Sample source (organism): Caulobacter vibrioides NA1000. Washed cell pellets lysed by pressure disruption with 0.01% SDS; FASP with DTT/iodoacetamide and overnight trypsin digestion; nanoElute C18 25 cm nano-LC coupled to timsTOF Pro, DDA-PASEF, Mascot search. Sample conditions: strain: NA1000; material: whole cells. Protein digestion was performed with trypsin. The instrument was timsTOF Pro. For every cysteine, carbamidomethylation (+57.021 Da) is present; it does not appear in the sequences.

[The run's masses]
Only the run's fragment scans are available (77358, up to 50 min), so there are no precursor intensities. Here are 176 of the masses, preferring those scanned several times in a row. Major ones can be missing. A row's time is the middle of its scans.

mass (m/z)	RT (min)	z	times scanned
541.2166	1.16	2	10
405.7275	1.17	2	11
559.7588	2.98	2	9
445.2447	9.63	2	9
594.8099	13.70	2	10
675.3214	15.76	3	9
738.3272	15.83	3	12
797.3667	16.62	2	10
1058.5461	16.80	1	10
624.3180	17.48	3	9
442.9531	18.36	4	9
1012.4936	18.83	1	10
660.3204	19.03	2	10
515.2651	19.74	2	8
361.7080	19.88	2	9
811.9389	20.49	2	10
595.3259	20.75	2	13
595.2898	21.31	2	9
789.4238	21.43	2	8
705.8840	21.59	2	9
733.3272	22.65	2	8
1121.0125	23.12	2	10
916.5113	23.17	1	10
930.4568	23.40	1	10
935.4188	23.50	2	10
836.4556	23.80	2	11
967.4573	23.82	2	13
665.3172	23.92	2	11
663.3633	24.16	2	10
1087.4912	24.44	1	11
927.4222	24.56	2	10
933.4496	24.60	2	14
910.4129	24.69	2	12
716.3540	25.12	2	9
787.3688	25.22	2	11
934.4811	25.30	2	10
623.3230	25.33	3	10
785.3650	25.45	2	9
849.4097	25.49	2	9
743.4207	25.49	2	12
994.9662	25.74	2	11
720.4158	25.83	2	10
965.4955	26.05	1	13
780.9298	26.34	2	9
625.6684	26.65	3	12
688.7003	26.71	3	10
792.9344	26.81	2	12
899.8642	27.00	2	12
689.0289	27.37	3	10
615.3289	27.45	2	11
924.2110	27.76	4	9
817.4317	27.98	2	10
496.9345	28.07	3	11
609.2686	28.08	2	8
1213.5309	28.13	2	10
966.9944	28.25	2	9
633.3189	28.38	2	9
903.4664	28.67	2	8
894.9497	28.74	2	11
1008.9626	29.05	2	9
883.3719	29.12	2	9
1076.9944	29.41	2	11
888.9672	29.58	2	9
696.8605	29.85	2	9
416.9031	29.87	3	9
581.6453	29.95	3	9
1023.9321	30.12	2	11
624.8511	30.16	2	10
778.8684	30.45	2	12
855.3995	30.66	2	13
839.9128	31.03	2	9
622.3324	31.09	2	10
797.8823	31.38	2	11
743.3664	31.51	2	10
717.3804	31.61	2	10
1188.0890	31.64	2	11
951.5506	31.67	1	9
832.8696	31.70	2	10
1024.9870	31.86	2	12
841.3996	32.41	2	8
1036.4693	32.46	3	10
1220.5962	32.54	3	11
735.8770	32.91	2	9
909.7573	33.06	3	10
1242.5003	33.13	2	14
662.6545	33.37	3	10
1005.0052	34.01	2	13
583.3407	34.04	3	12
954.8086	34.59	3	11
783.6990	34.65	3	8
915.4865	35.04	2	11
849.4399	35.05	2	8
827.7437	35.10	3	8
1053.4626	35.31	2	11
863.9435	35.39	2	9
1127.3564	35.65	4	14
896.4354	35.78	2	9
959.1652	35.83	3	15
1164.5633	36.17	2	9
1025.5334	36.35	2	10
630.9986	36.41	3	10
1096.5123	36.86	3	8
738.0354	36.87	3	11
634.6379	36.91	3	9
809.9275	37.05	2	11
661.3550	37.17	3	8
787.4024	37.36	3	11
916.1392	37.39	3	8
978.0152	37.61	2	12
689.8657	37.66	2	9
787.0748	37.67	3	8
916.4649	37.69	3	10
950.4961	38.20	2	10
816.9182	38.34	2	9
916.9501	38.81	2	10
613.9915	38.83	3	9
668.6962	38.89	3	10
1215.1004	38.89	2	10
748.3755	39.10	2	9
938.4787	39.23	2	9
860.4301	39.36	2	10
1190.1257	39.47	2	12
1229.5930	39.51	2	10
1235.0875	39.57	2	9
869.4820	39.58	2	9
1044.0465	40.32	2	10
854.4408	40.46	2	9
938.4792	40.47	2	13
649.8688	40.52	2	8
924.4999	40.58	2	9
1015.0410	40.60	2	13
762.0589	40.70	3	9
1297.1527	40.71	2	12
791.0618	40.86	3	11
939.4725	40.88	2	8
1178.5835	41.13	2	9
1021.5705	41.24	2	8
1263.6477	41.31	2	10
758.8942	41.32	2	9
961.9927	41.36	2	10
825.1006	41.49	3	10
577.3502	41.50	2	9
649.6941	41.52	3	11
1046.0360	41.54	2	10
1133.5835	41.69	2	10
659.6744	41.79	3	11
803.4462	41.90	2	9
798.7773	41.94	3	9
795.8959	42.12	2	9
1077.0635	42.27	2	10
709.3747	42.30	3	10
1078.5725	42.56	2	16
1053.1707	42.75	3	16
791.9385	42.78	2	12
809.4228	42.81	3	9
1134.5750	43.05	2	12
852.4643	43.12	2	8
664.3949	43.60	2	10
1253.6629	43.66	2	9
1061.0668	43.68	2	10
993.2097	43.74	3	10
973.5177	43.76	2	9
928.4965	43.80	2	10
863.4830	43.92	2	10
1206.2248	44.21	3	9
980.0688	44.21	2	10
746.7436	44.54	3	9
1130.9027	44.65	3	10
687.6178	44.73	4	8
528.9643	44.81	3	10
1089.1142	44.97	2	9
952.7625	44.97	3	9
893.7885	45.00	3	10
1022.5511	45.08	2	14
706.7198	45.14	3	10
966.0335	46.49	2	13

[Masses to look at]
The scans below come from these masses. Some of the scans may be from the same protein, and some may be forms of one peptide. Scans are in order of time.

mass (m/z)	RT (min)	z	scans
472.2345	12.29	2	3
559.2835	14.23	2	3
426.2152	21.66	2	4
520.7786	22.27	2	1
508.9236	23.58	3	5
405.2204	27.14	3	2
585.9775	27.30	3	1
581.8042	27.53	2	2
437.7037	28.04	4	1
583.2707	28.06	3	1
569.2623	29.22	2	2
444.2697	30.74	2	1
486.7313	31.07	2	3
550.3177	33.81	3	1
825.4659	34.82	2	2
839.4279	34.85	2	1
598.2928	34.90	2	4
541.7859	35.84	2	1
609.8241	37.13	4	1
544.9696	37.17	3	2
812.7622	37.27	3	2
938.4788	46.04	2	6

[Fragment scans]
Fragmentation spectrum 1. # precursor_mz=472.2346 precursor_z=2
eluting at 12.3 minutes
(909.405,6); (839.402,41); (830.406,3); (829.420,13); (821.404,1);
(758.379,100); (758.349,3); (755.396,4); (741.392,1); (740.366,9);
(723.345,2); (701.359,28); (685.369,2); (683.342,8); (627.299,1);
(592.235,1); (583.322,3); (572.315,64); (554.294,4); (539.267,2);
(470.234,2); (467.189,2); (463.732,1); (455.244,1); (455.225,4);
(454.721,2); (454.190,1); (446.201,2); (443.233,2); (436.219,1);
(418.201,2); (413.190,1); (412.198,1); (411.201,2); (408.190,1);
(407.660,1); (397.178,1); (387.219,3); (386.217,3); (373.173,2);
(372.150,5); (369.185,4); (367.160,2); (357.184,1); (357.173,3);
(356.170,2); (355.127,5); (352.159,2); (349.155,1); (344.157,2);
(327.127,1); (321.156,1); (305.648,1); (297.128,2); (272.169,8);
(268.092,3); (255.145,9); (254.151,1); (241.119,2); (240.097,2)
Putative peptide: NAGEVSNPR
How sure: very strong
Protein: N-succinylarginine dihydrolase 2 (astB2, Q9A7W1)
Annotation:
758.379	y7
572.315	y5
701.359	y6
829.420	y8
740.366	y7-H2O
255.145	y2-NH3
272.169	y2
683.342	y6-H2O
372.150	b4
355.127	b4-NH3
369.185	y3-NH3
554.294	y5-H2O
386.217	y3
373.173	internal-GEVS
344.157	a4
454.190	b5-NH3
455.244	y4-H2O

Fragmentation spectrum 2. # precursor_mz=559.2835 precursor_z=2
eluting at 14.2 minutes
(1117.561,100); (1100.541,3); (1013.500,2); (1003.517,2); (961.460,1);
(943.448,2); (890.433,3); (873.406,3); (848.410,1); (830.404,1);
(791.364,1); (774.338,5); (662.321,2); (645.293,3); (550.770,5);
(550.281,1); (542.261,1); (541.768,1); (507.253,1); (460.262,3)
Putative peptide: NLVESDRER
How sure: very strong
Protein: Acetyltransferase flmH (flmH, A0A0H3C854)
Annotation:
1117.561	p
774.338	y6-NH3
550.770	p-NH3++
873.406	y7-NH3
890.433	y7
460.262	y3
645.293	y5-NH3
1003.517	y8
662.321	y5
943.448	b8
550.281	p-H2O++
791.364	y6

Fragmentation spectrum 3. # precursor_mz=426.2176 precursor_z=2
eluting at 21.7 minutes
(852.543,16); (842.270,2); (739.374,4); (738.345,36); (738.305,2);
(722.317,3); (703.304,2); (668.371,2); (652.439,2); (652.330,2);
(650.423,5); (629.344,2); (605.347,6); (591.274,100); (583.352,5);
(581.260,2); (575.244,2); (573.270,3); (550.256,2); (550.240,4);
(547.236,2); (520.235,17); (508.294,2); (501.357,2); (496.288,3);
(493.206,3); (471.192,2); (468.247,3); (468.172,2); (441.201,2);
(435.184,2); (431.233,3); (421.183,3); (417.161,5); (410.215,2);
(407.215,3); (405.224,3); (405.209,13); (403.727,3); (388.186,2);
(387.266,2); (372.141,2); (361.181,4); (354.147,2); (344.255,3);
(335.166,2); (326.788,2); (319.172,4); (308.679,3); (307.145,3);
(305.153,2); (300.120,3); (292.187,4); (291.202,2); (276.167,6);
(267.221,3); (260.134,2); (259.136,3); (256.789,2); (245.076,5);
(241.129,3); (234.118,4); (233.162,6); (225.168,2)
Putative peptide: LFADETR
How sure: very strong
Protein: N-succinylarginine dihydrolase 2 (astB2, Q9A7W1)
Annotation:
591.274	y5
738.345	y6
520.235	y4
405.209	y3
233.162	a2
276.167	y2
417.161	internal-ADET
245.076	internal-DE
388.186	y3-NH3

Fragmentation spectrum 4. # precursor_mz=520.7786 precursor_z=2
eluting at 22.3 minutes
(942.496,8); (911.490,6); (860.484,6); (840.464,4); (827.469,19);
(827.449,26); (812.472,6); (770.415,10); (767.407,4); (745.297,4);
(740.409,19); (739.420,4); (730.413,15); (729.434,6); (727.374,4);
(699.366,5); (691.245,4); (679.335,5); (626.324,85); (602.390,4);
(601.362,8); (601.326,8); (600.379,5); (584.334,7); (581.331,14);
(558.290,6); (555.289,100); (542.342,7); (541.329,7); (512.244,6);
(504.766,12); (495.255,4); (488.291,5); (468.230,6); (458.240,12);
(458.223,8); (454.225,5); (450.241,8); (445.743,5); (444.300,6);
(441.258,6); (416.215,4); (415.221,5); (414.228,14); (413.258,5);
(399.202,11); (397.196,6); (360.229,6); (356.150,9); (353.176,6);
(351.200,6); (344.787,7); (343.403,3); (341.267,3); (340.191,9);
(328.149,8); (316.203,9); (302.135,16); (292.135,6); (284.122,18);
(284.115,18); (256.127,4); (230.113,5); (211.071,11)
Putative peptide: EATLAPPGER
How sure: strong
Protein: Outer membrane protein assembly factor BamD (bamD, Q9A6U9)
Annotation:
555.289	y5
626.324	y6
284.122	b3-H2O
302.135	b3
458.240	y4
911.490	y9
415.221	b4
840.464	y8
739.420	y7

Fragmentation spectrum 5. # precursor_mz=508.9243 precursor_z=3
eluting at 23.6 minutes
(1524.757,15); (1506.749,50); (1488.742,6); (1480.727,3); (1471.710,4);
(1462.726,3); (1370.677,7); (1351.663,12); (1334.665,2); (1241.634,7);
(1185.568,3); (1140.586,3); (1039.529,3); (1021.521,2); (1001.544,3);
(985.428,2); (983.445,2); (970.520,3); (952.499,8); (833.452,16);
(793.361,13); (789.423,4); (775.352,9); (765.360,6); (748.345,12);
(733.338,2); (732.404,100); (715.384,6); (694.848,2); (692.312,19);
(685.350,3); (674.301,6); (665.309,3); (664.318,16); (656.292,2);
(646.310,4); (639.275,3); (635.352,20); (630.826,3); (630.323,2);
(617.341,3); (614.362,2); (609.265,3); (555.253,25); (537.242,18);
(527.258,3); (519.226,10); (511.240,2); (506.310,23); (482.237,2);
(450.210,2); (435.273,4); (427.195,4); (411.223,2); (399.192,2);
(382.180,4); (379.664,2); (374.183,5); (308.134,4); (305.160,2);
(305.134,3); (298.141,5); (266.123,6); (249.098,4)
Putative peptide: HQTTSHTPEALFR
How sure: very strong
Protein: Outer membrane protein assembly factor BamD (bamD, Q9A6U9)
Annotation:
732.404	y6
555.253	b5
506.310	y4
635.352	y5
692.312	b6
537.242	b5-H2O
664.318	a6
833.452	y7
1524.757	p
793.361	b7
775.352	b7-H2O
952.499	y8-H2O
1241.634	y11-H2O
1370.677	y12-NH3
674.301	b6-H2O
266.123	b2
715.384	y6-NH3
765.360	a7
298.141	internal-PEA
249.098	b2-NH3
435.273	y3
427.195	internal-TTSH
1140.586	y10-H2O
685.350	y12-H2O++
630.826	y11++ 13C
1185.568	b11-H2O
1039.529	y9-H2O
970.520	y8
527.258	a5
617.341	y5-H2O
630.323	y11++
411.223	internal-PEAL
450.210	b4-H2O
305.160	y2-NH3

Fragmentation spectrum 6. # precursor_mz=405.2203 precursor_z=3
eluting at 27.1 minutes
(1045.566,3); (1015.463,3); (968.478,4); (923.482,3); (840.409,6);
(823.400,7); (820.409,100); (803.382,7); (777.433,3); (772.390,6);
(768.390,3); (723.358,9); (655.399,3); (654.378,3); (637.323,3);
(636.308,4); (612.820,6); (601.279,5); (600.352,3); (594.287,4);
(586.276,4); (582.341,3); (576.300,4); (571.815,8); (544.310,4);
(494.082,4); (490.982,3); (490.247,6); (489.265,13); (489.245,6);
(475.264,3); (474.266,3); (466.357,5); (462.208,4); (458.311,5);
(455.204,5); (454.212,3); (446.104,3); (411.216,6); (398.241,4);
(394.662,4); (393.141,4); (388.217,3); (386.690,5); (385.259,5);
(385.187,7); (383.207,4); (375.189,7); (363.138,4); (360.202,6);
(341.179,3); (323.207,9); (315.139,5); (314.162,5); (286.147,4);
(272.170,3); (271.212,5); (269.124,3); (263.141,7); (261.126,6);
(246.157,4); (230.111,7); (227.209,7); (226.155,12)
Putative peptide: APPKPSFWQR
How sure: strong
Protein: Aldo-keto reductase family protein (CCNA_02590, A0A0H3C9H2)
Annotation:
820.409	y6
489.265	y3
723.358	y5
571.815	y9++
803.382	y6-NH3
246.157	b5++
286.147	y2-NH3
474.266	b5-NH3
1045.566	y8

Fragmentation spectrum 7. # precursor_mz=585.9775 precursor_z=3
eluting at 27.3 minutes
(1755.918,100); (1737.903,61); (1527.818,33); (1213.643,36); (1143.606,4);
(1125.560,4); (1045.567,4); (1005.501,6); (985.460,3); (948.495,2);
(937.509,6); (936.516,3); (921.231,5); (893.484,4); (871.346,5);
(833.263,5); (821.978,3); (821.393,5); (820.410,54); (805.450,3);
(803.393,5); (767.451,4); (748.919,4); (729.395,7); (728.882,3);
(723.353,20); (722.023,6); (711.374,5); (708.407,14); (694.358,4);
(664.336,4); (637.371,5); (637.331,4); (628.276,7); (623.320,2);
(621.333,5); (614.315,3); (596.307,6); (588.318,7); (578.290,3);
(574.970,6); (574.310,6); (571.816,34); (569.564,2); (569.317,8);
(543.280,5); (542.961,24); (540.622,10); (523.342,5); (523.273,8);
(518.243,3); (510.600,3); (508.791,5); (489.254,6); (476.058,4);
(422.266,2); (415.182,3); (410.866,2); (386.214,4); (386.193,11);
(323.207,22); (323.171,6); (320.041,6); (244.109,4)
Compared with scan 6, the neutral mass is about 542.27 Da heavier. Shared peaks include that scan's y3, y5, y6, y8 and y9++.
Putative peptide: EVADKAPPKPSFWQR
How sure: very strong
Protein: Aldo-keto reductase family protein (CCNA_02590, A0A0H3C9H2)
Annotation:
1755.918	p
820.410	y6
1213.643	y10
571.816	y9++
1527.818	y13
542.961	y14+++
323.207	internal-PPK
723.353	y5
523.273	y8++
489.254	y3
596.307	b6-H2O
711.374	b7
803.393	y6-NH3
543.280	b5
1045.567	y8
415.182	b4
518.243	internal-PSFW
936.516	b9
614.315	b6
728.882	y12++
948.495	y7

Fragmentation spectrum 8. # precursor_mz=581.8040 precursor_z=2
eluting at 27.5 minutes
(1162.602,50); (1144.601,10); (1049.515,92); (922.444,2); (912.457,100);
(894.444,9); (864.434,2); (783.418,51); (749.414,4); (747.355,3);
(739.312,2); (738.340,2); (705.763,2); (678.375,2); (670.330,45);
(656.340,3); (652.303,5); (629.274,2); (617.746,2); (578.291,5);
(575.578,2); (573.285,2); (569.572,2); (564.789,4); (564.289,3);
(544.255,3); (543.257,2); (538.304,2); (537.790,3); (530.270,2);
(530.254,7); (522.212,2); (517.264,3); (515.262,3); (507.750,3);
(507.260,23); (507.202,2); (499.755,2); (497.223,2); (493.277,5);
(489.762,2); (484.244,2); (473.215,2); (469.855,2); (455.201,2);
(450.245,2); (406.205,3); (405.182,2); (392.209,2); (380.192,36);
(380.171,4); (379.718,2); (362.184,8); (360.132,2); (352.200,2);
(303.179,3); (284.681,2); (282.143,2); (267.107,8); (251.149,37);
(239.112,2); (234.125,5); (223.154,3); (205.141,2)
Putative peptide: LHELYGFQR
How sure: very strong
Protein: Acetyltransferase flmH (flmH, A0A0H3C854)
Annotation:
912.457	y7
1049.515	y8
783.418	y6
1162.602	p
670.330	y5
251.149	b2
380.192	b3
894.444	y7-H2O
362.184	b3-H2O
267.107	internal-HE
493.277	b4
223.154	a2
656.340	b5
303.179	y2
573.285	p-NH3++
392.209	y6++
450.245	y3
239.112	internal-HE-CO
543.257	internal-HELY
352.200	a3

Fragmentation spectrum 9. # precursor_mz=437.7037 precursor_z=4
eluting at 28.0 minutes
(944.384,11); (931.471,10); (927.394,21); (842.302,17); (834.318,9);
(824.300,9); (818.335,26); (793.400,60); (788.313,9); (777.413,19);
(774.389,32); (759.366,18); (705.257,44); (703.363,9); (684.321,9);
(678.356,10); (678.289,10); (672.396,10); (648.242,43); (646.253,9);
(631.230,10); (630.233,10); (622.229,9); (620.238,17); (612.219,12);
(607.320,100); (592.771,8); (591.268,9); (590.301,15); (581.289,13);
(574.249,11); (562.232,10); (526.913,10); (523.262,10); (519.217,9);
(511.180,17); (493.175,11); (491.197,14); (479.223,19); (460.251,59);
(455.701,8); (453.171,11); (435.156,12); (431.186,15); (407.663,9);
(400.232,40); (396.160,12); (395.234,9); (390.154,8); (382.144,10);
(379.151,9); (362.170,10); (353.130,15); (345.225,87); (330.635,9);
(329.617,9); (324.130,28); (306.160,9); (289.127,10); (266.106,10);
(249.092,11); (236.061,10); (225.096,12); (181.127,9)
Putative peptide: IGHEEHDHWFDVAR
How sure: strong
Protein: Acetyltransferase flmH (flmH, A0A0H3C854)
Annotation:
607.320	y5
345.225	y3
793.400	y6
460.251	y4
324.130	internal-GHE
818.335	b7
511.180	internal-EEHD
453.171	internal-GHEE
362.170	internal-FDV
390.154	internal-HDH

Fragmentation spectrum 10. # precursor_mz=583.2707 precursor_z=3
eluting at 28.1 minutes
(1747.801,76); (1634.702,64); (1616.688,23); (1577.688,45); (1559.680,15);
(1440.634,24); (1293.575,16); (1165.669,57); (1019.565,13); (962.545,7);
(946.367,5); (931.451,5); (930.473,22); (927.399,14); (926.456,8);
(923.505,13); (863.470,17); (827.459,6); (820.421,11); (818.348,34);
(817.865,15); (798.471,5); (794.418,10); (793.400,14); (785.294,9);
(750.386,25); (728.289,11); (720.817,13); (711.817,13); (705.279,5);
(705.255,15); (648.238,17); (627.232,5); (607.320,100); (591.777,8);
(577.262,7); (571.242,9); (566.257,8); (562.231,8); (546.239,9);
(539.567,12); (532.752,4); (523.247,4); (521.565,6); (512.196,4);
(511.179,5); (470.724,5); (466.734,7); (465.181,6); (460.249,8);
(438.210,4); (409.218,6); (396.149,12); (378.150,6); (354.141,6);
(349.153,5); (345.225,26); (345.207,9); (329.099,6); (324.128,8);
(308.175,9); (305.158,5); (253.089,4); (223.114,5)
The same neutral mass as scan 9, at another charge and at about the same time. The peaks in common include that scan's b7, y3, y4, y5 and y6.
Putative peptide: IGHEEHDHWFDVAR
How sure: very strong
Protein: Acetyltransferase flmH (flmH, A0A0H3C854)
Annotation:
607.320	y5
1747.801	p
1634.702	y13
1577.688	y12
818.348	b7
345.225	y3
1440.634	y11
1616.688	y13-H2O
930.473	y7
1293.575	y10-H2O
817.865	y13++
1559.680	y12-H2O
793.400	y6
711.817	y11-H2O++
720.817	y11++
396.149	internal-HEE
308.175	b3
571.242	b9++
591.777	y9++
460.249	y4
566.257	b5
324.128	internal-GHE
562.231	b9-H2O++
577.262	p-H2O+++
511.179	internal-EEHD
523.247	y8++

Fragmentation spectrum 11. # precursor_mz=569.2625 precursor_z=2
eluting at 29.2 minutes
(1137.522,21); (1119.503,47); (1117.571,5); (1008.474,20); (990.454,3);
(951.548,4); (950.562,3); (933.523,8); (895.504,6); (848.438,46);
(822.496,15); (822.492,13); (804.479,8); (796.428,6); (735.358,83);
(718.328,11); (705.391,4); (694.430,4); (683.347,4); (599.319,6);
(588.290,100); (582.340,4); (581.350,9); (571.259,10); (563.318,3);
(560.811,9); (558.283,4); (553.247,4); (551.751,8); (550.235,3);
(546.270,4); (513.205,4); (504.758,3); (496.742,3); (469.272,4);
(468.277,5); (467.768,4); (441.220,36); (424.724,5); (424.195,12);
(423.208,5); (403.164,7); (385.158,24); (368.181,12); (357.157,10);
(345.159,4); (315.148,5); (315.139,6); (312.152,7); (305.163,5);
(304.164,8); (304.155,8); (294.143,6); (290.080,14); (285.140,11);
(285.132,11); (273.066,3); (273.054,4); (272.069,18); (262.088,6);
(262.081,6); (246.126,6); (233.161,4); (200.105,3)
Putative peptide: ECLFFHER
How sure: very strong
Protein: N-succinylarginine dihydrolase 2 (astB2, Q9A7W1)
Annotation:
588.290	y4
735.358	y5
848.438	y6
441.220	y3
385.158	b3-H2O
1008.474	y7
272.069	b2-H2O
290.080	b2
368.181	y5++
424.195	y3-NH3
718.328	y5-NH3
285.132	internal-FH
571.259	y4-NH3
304.164	y2
403.164	b3
262.088	a2
423.208	y3-H2O
424.724	y6++
550.235	b4
990.454	y7-H2O

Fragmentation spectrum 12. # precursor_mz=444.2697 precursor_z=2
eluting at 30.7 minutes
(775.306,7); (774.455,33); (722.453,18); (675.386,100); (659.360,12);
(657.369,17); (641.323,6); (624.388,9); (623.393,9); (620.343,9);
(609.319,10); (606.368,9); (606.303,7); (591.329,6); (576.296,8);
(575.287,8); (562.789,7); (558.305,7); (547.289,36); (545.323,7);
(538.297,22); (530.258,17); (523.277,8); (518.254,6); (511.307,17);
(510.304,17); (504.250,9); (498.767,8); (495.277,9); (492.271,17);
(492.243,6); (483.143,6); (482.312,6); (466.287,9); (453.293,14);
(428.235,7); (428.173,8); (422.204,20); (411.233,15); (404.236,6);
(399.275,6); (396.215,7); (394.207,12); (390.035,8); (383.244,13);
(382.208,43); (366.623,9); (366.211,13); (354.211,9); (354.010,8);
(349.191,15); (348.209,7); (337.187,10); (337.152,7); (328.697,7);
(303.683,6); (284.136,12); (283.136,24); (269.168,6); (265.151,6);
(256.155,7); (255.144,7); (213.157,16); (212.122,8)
Putative peptide: IVKPGQVF
How sure: very strong
Protein: Nucleoside-diphosphate-sugar epimerase (CCNA_01108, A0A0H3C7B7)
Annotation:
675.386	y6
382.208	internal-PGQV
547.289	y5
774.455	y7
722.453	b7
530.258	y5-NH3
213.157	b2
411.233	internal-KPGQ
623.393	b6
606.368	b6-NH3
303.683	b6-NH3++
265.151	y2

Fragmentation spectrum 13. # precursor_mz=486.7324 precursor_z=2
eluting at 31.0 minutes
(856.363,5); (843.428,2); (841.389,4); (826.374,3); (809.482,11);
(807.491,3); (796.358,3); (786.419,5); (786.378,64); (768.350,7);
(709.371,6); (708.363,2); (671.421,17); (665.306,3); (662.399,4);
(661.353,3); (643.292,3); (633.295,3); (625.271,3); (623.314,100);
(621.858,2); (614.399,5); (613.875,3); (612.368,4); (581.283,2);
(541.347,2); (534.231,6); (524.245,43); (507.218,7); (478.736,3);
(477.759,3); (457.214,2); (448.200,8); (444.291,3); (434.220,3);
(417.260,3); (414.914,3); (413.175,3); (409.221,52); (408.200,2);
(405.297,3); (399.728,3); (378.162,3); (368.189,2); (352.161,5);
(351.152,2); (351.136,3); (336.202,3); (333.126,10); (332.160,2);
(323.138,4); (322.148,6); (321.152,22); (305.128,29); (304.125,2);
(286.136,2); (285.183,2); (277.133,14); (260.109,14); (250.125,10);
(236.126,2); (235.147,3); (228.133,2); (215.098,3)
Putative peptide: WYVDAYR
How sure: very strong
Protein: Outer membrane protein assembly factor BamD (bamD, Q9A6U9)
Annotation:
623.314	y5
786.378	y6
409.221	y3
524.245	y4
321.152	y2-NH3
507.218	y4-NH3

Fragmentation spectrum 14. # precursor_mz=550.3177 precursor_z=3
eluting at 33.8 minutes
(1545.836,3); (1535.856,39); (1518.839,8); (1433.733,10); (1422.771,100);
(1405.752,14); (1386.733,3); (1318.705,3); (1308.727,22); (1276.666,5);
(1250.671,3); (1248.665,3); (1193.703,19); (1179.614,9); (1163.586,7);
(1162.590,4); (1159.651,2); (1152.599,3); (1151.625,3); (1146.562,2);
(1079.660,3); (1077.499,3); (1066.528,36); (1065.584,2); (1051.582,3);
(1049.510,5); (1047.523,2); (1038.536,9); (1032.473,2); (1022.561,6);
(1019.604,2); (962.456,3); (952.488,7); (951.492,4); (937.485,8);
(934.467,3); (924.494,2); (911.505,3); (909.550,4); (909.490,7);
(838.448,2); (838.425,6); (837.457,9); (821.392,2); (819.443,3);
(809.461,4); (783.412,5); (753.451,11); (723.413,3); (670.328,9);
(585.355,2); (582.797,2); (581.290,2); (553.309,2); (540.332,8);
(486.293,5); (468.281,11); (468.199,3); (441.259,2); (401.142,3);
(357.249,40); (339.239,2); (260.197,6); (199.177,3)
Putative peptide: LLNDNGLRPAVEPLK
How sure: very strong
Protein: Outer membrane protein assembly factor BamD (bamD, Q9A6U9)
Annotation:
1422.771	y13
357.249	y3
1535.856	y14
1308.727	y12
1193.703	y11
1405.752	y13-NH3
753.451	y7
468.281	y4-H2O
1518.839	y14-NH3
540.332	y10++
260.197	y2
486.293	y4
909.550	y8
1079.660	y10
401.142	internal-NDNG
585.355	y5
441.259	internal-NGLR
339.239	y3-H2O

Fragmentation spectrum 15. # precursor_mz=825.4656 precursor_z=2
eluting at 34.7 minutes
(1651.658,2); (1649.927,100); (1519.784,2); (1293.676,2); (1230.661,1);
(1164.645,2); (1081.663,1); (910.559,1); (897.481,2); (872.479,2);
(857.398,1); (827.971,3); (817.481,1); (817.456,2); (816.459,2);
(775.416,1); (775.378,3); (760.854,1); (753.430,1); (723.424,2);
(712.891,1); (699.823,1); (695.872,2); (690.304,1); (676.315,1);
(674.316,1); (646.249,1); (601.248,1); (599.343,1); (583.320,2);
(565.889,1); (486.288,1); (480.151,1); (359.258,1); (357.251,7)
Putative peptide: LLNDN(deam)GLRPAVEPLK
How sure: very weak
Alternative assignments: LLN(deam)DNGLRPAVEPLK (very weak)
The site of the modification is ambiguous.
Protein: Outer membrane protein assembly factor BamD (bamD, Q9A6U9), if the peptide is right
Annotation for the first candidate:
1649.927	p
357.251	y3
695.872	b13++
897.481	b8
1293.676	b12
1164.645	b11
816.459	p-H2O++
486.288	y4

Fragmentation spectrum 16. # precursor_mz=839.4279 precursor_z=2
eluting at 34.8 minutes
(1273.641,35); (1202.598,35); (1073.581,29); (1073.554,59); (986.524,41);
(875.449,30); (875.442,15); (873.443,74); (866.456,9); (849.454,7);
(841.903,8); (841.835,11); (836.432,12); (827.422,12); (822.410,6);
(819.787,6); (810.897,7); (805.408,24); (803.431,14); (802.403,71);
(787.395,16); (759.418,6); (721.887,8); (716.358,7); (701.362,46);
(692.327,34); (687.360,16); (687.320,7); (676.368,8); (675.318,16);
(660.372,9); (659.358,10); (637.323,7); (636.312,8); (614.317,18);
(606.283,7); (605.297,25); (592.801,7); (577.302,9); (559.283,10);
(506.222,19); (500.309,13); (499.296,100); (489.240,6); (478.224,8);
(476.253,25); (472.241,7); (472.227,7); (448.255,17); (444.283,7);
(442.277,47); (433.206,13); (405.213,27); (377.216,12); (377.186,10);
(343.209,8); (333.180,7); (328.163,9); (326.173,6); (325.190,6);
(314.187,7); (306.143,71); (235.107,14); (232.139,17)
Putative peptide: AYAVAESLATSN(deam)GPIGR
How sure: very strong
Protein: N-succinylarginine dihydrolase 2 (astB2, Q9A7W1)
Annotation:
499.296	y5
873.443	y9
306.143	b3
802.403	y8
1073.554	y11
442.277	y4
701.362	y7
986.524	y10
1273.641	y13
1202.598	y12
692.327	b7
405.213	b4
476.253	b5
605.297	b6
805.408	b8
614.317	y6
232.139	y2
448.255	a5
787.395	b8-H2O
235.107	b2
377.216	a4
592.801	y12-H2O++
637.323	y13++

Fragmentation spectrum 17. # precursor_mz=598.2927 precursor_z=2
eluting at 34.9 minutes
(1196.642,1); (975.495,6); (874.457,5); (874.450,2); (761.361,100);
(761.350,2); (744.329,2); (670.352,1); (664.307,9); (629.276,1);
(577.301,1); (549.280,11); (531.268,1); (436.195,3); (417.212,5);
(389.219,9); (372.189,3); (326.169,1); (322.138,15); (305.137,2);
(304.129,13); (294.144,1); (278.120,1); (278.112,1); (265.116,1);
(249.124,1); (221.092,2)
Putative peptide: GYTIPDLTCR
How sure: very strong
Protein: Acetyltransferase flmH (flmH, A0A0H3C854)
Annotation:
761.361	y6
322.138	b3
304.129	b3-H2O
549.280	y4
664.307	y5
975.495	y8
417.212	b4-H2O
436.195	y3
221.092	b2
874.450	y7
744.329	y6-NH3
531.268	y4-H2O
326.169	internal-IPD
265.116	internal-YT
294.144	a3

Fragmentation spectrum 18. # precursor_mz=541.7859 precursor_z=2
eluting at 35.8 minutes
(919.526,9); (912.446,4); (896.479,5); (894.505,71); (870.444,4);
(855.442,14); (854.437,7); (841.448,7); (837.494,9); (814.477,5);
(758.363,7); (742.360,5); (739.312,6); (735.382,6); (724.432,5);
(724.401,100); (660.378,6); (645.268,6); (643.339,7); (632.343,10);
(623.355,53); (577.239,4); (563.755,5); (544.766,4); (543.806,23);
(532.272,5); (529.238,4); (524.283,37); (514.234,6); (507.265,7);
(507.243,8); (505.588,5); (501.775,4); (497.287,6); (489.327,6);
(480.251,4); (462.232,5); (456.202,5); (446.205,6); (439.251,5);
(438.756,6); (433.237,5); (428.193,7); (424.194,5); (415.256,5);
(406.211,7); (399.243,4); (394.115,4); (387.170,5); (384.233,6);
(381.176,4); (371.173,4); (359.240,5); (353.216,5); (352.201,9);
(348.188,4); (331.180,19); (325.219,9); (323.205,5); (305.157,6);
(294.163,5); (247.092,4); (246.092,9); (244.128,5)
Putative peptide: GMGLTVTTFR
How sure: very strong
Protein: Nucleoside-diphosphate-sugar epimerase (CCNA_01108, A0A0H3C7B7)
Annotation:
724.401	y6
894.505	y8
623.355	y5
524.283	y4
246.092	b3
837.494	y7
406.211	y3-NH3
507.265	y4-NH3
438.756	y8-H2O++
305.157	y2-NH3
415.256	internal-LTVT
439.251	y8-NH3++

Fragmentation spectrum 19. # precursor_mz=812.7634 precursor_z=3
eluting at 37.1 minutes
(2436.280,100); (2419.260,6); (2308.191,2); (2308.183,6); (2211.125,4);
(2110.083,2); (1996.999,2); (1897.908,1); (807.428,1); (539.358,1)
Putative peptide: KPTLVYEERPVELLYSTGADR
How sure: strong
Protein: Outer membrane protein assembly factor BamD (bamD, Q9A6U9)
Annotation:
2436.280	p
2308.183	y20
2211.125	y19
2110.083	y18
1996.999	y17
539.358	b5

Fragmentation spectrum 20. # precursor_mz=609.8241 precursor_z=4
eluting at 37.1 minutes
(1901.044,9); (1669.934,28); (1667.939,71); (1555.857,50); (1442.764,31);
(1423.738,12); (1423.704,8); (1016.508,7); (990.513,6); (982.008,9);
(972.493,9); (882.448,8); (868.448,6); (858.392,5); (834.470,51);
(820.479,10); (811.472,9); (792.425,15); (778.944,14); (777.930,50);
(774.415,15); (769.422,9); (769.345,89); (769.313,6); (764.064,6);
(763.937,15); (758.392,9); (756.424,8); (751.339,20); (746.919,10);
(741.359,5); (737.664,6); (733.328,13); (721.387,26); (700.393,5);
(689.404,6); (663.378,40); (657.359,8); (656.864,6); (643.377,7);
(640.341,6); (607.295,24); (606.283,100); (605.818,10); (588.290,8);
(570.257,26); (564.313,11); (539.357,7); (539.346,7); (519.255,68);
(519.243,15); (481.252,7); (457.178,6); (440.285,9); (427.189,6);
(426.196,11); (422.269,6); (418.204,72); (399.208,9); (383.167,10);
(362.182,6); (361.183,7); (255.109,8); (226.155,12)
Putative peptide: KPTLVYEERPVELLYSTGADR
How sure: very strong
Protein: Outer membrane protein assembly factor BamD (bamD, Q9A6U9)
Annotation:
606.283	y6
769.345	y7
418.204	y4
1667.939	b14
519.255	y5
834.470	b14++
777.930	b13++
721.387	b12++
751.339	y7-H2O
226.155	b2
1423.738	b12-H2O
440.285	b4
769.422	b13-NH3++
481.252	b12+++
361.183	y3
539.357	b5
656.864	b11++
422.269	b4-H2O

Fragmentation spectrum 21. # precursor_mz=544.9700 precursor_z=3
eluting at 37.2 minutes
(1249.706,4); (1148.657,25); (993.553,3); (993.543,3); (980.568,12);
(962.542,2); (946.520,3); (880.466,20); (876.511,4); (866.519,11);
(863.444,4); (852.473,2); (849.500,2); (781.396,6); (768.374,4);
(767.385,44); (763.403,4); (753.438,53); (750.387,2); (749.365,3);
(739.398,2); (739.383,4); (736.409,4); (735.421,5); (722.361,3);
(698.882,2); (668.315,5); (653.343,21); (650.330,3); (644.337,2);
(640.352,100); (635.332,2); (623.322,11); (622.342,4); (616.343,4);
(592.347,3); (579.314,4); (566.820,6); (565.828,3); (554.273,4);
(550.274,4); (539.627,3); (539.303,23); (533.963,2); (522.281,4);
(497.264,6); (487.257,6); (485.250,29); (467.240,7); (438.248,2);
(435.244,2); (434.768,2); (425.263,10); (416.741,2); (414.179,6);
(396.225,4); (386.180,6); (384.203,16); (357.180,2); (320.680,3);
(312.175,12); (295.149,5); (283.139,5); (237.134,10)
Putative peptide: VHFTPANLLTNLHR
How sure: very strong
Protein: N-succinylarginine dihydrolase 2 (astB2, Q9A7W1)
Annotation:
640.352	y5
753.438	y6
767.385	b7
485.250	b4
1148.657	y10
539.303	y4
653.343	b6
880.466	b8
384.203	b3
980.568	y8
312.175	y2
623.322	y5-NH3
866.519	y7
237.134	b2
425.263	y3
467.240	b4-H2O
386.180	internal-HFT
283.139	internal-PAN
735.421	y6-H2O
295.149	y2-NH3
736.409	y6-NH3
396.225	internal-PANL
863.444	b8-NH3
622.342	y5-H2O
616.343	y11-H2O++
1249.706	y11
522.281	y4-NH3
565.828	y10-H2O++
749.365	b7-H2O
993.553	b9
320.680	y5++
852.473	a8
962.542	y8-H2O
635.332	b6-H2O
698.882	y12++
849.500	y7-NH3

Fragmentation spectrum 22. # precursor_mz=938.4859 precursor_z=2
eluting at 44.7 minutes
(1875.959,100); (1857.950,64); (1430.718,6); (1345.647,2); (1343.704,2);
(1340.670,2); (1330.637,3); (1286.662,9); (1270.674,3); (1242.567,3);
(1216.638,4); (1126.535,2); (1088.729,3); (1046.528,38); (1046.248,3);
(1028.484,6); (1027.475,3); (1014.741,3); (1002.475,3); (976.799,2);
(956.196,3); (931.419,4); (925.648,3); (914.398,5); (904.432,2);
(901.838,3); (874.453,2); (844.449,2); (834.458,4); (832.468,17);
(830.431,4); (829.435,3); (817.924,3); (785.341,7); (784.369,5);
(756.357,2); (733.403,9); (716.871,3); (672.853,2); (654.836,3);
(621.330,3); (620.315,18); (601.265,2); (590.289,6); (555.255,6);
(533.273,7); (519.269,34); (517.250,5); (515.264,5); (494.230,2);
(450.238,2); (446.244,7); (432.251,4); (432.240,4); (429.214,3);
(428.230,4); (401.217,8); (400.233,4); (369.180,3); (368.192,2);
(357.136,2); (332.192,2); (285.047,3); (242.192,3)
Putative peptide: QLGFSGPDEIVLTSAWR
How sure: very strong
Protein: N-succinylarginine dihydrolase 2 (astB2, Q9A7W1)
Annotation:
1875.959	p
519.269	y4
620.315	y5
832.468	y7
733.403	y6
1286.662	y11
533.273	b5
446.244	b4
785.341	b8-NH3
590.289	b6
1430.718	y13
515.264	b5-H2O
784.369	b8-H2O
914.398	b9-NH3
432.240	y3
931.419	b9
428.230	b4-H2O
429.214	b4-NH3
1027.475	b10-NH3
817.924	y15++
874.453	y16++
1340.670	b13-NH3
1126.535	b11-NH3
1343.704	y12

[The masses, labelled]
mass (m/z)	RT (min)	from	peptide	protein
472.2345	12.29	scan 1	NAGEVSNPR	astB2
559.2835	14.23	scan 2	NLVESDRER	flmH
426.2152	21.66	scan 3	LFADETR	astB2
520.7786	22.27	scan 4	EATLAPPGER	bamD
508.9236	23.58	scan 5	HQTTSHTPEALFR	bamD
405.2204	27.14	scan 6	APPKPSFWQR	Aldo-keto reductase family protein (A0A0H3C9H2)
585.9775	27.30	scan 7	EVADKAPPKPSFWQR	Aldo-keto reductase family protein (A0A0H3C9H2)
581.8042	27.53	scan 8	LHELYGFQR	flmH
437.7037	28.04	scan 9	IGHEEHDHWFDVAR	flmH
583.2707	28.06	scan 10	IGHEEHDHWFDVAR	flmH
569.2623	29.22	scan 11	ECLFFHER	astB2
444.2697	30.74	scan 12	IVKPGQVF	Nucleoside-diphosphate-sugar epimerase (A0A0H3C7B7)
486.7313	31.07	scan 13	WYVDAYR	bamD
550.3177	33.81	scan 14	LLNDNGLRPAVEPLK	bamD
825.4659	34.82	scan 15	LLNDN(deam)GLRPAVEPLK (only a guess)	bamD, if the peptide is right
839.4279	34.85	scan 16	AYAVAESLATSN(deam)GPIGR	astB2
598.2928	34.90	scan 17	GYTIPDLTCR	flmH
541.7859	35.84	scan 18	GMGLTVTTFR	Nucleoside-diphosphate-sugar epimerase (A0A0H3C7B7)
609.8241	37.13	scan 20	KPTLVYEERPVELLYSTGADR	bamD
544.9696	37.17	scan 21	VHFTPANLLTNLHR	astB2
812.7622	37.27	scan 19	KPTLVYEERPVELLYSTGADR	bamD
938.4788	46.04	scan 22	QLGFSGPDEIVLTSAWR	astB2

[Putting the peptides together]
- Scans 1, 3, 11, 16, 21 and 22: 6 peptides of N-succinylarginine dihydrolase 2 (astB2, Q9A7W1). These scans cover residues 32-40, 76-92, 126-139, 153-159, 256-263 and 333-349 of its 446 residues.
- Scans 2, 8, 9, 10 and 17: 4 peptides of Acetyltransferase flmH (flmH, A0A0H3C854). These scans cover residues 8-16, 36-49, 132-140 and 182-191 of its 193 residues.
- Scans 4, 5, 13, 14, 19 and 20: 5 peptides of Outer membrane protein assembly factor BamD (bamD, Q9A6U9). These scans cover residues 31-51, 204-216, 246-267 and 284-293 of its 305 residues. Scan 15 may belong here too.
- Scans 6 and 7: 2 peptides of Aldo-keto reductase family protein (CCNA_02590, A0A0H3C9H2). These scans cover residues 197-211 of its 296 residues.
- Scans 12 and 18: 2 peptides of Nucleoside-diphosphate-sugar epimerase (CCNA_01108, A0A0H3C7B7). These scans cover residues 142-151 and 174-181 of its 286 residues.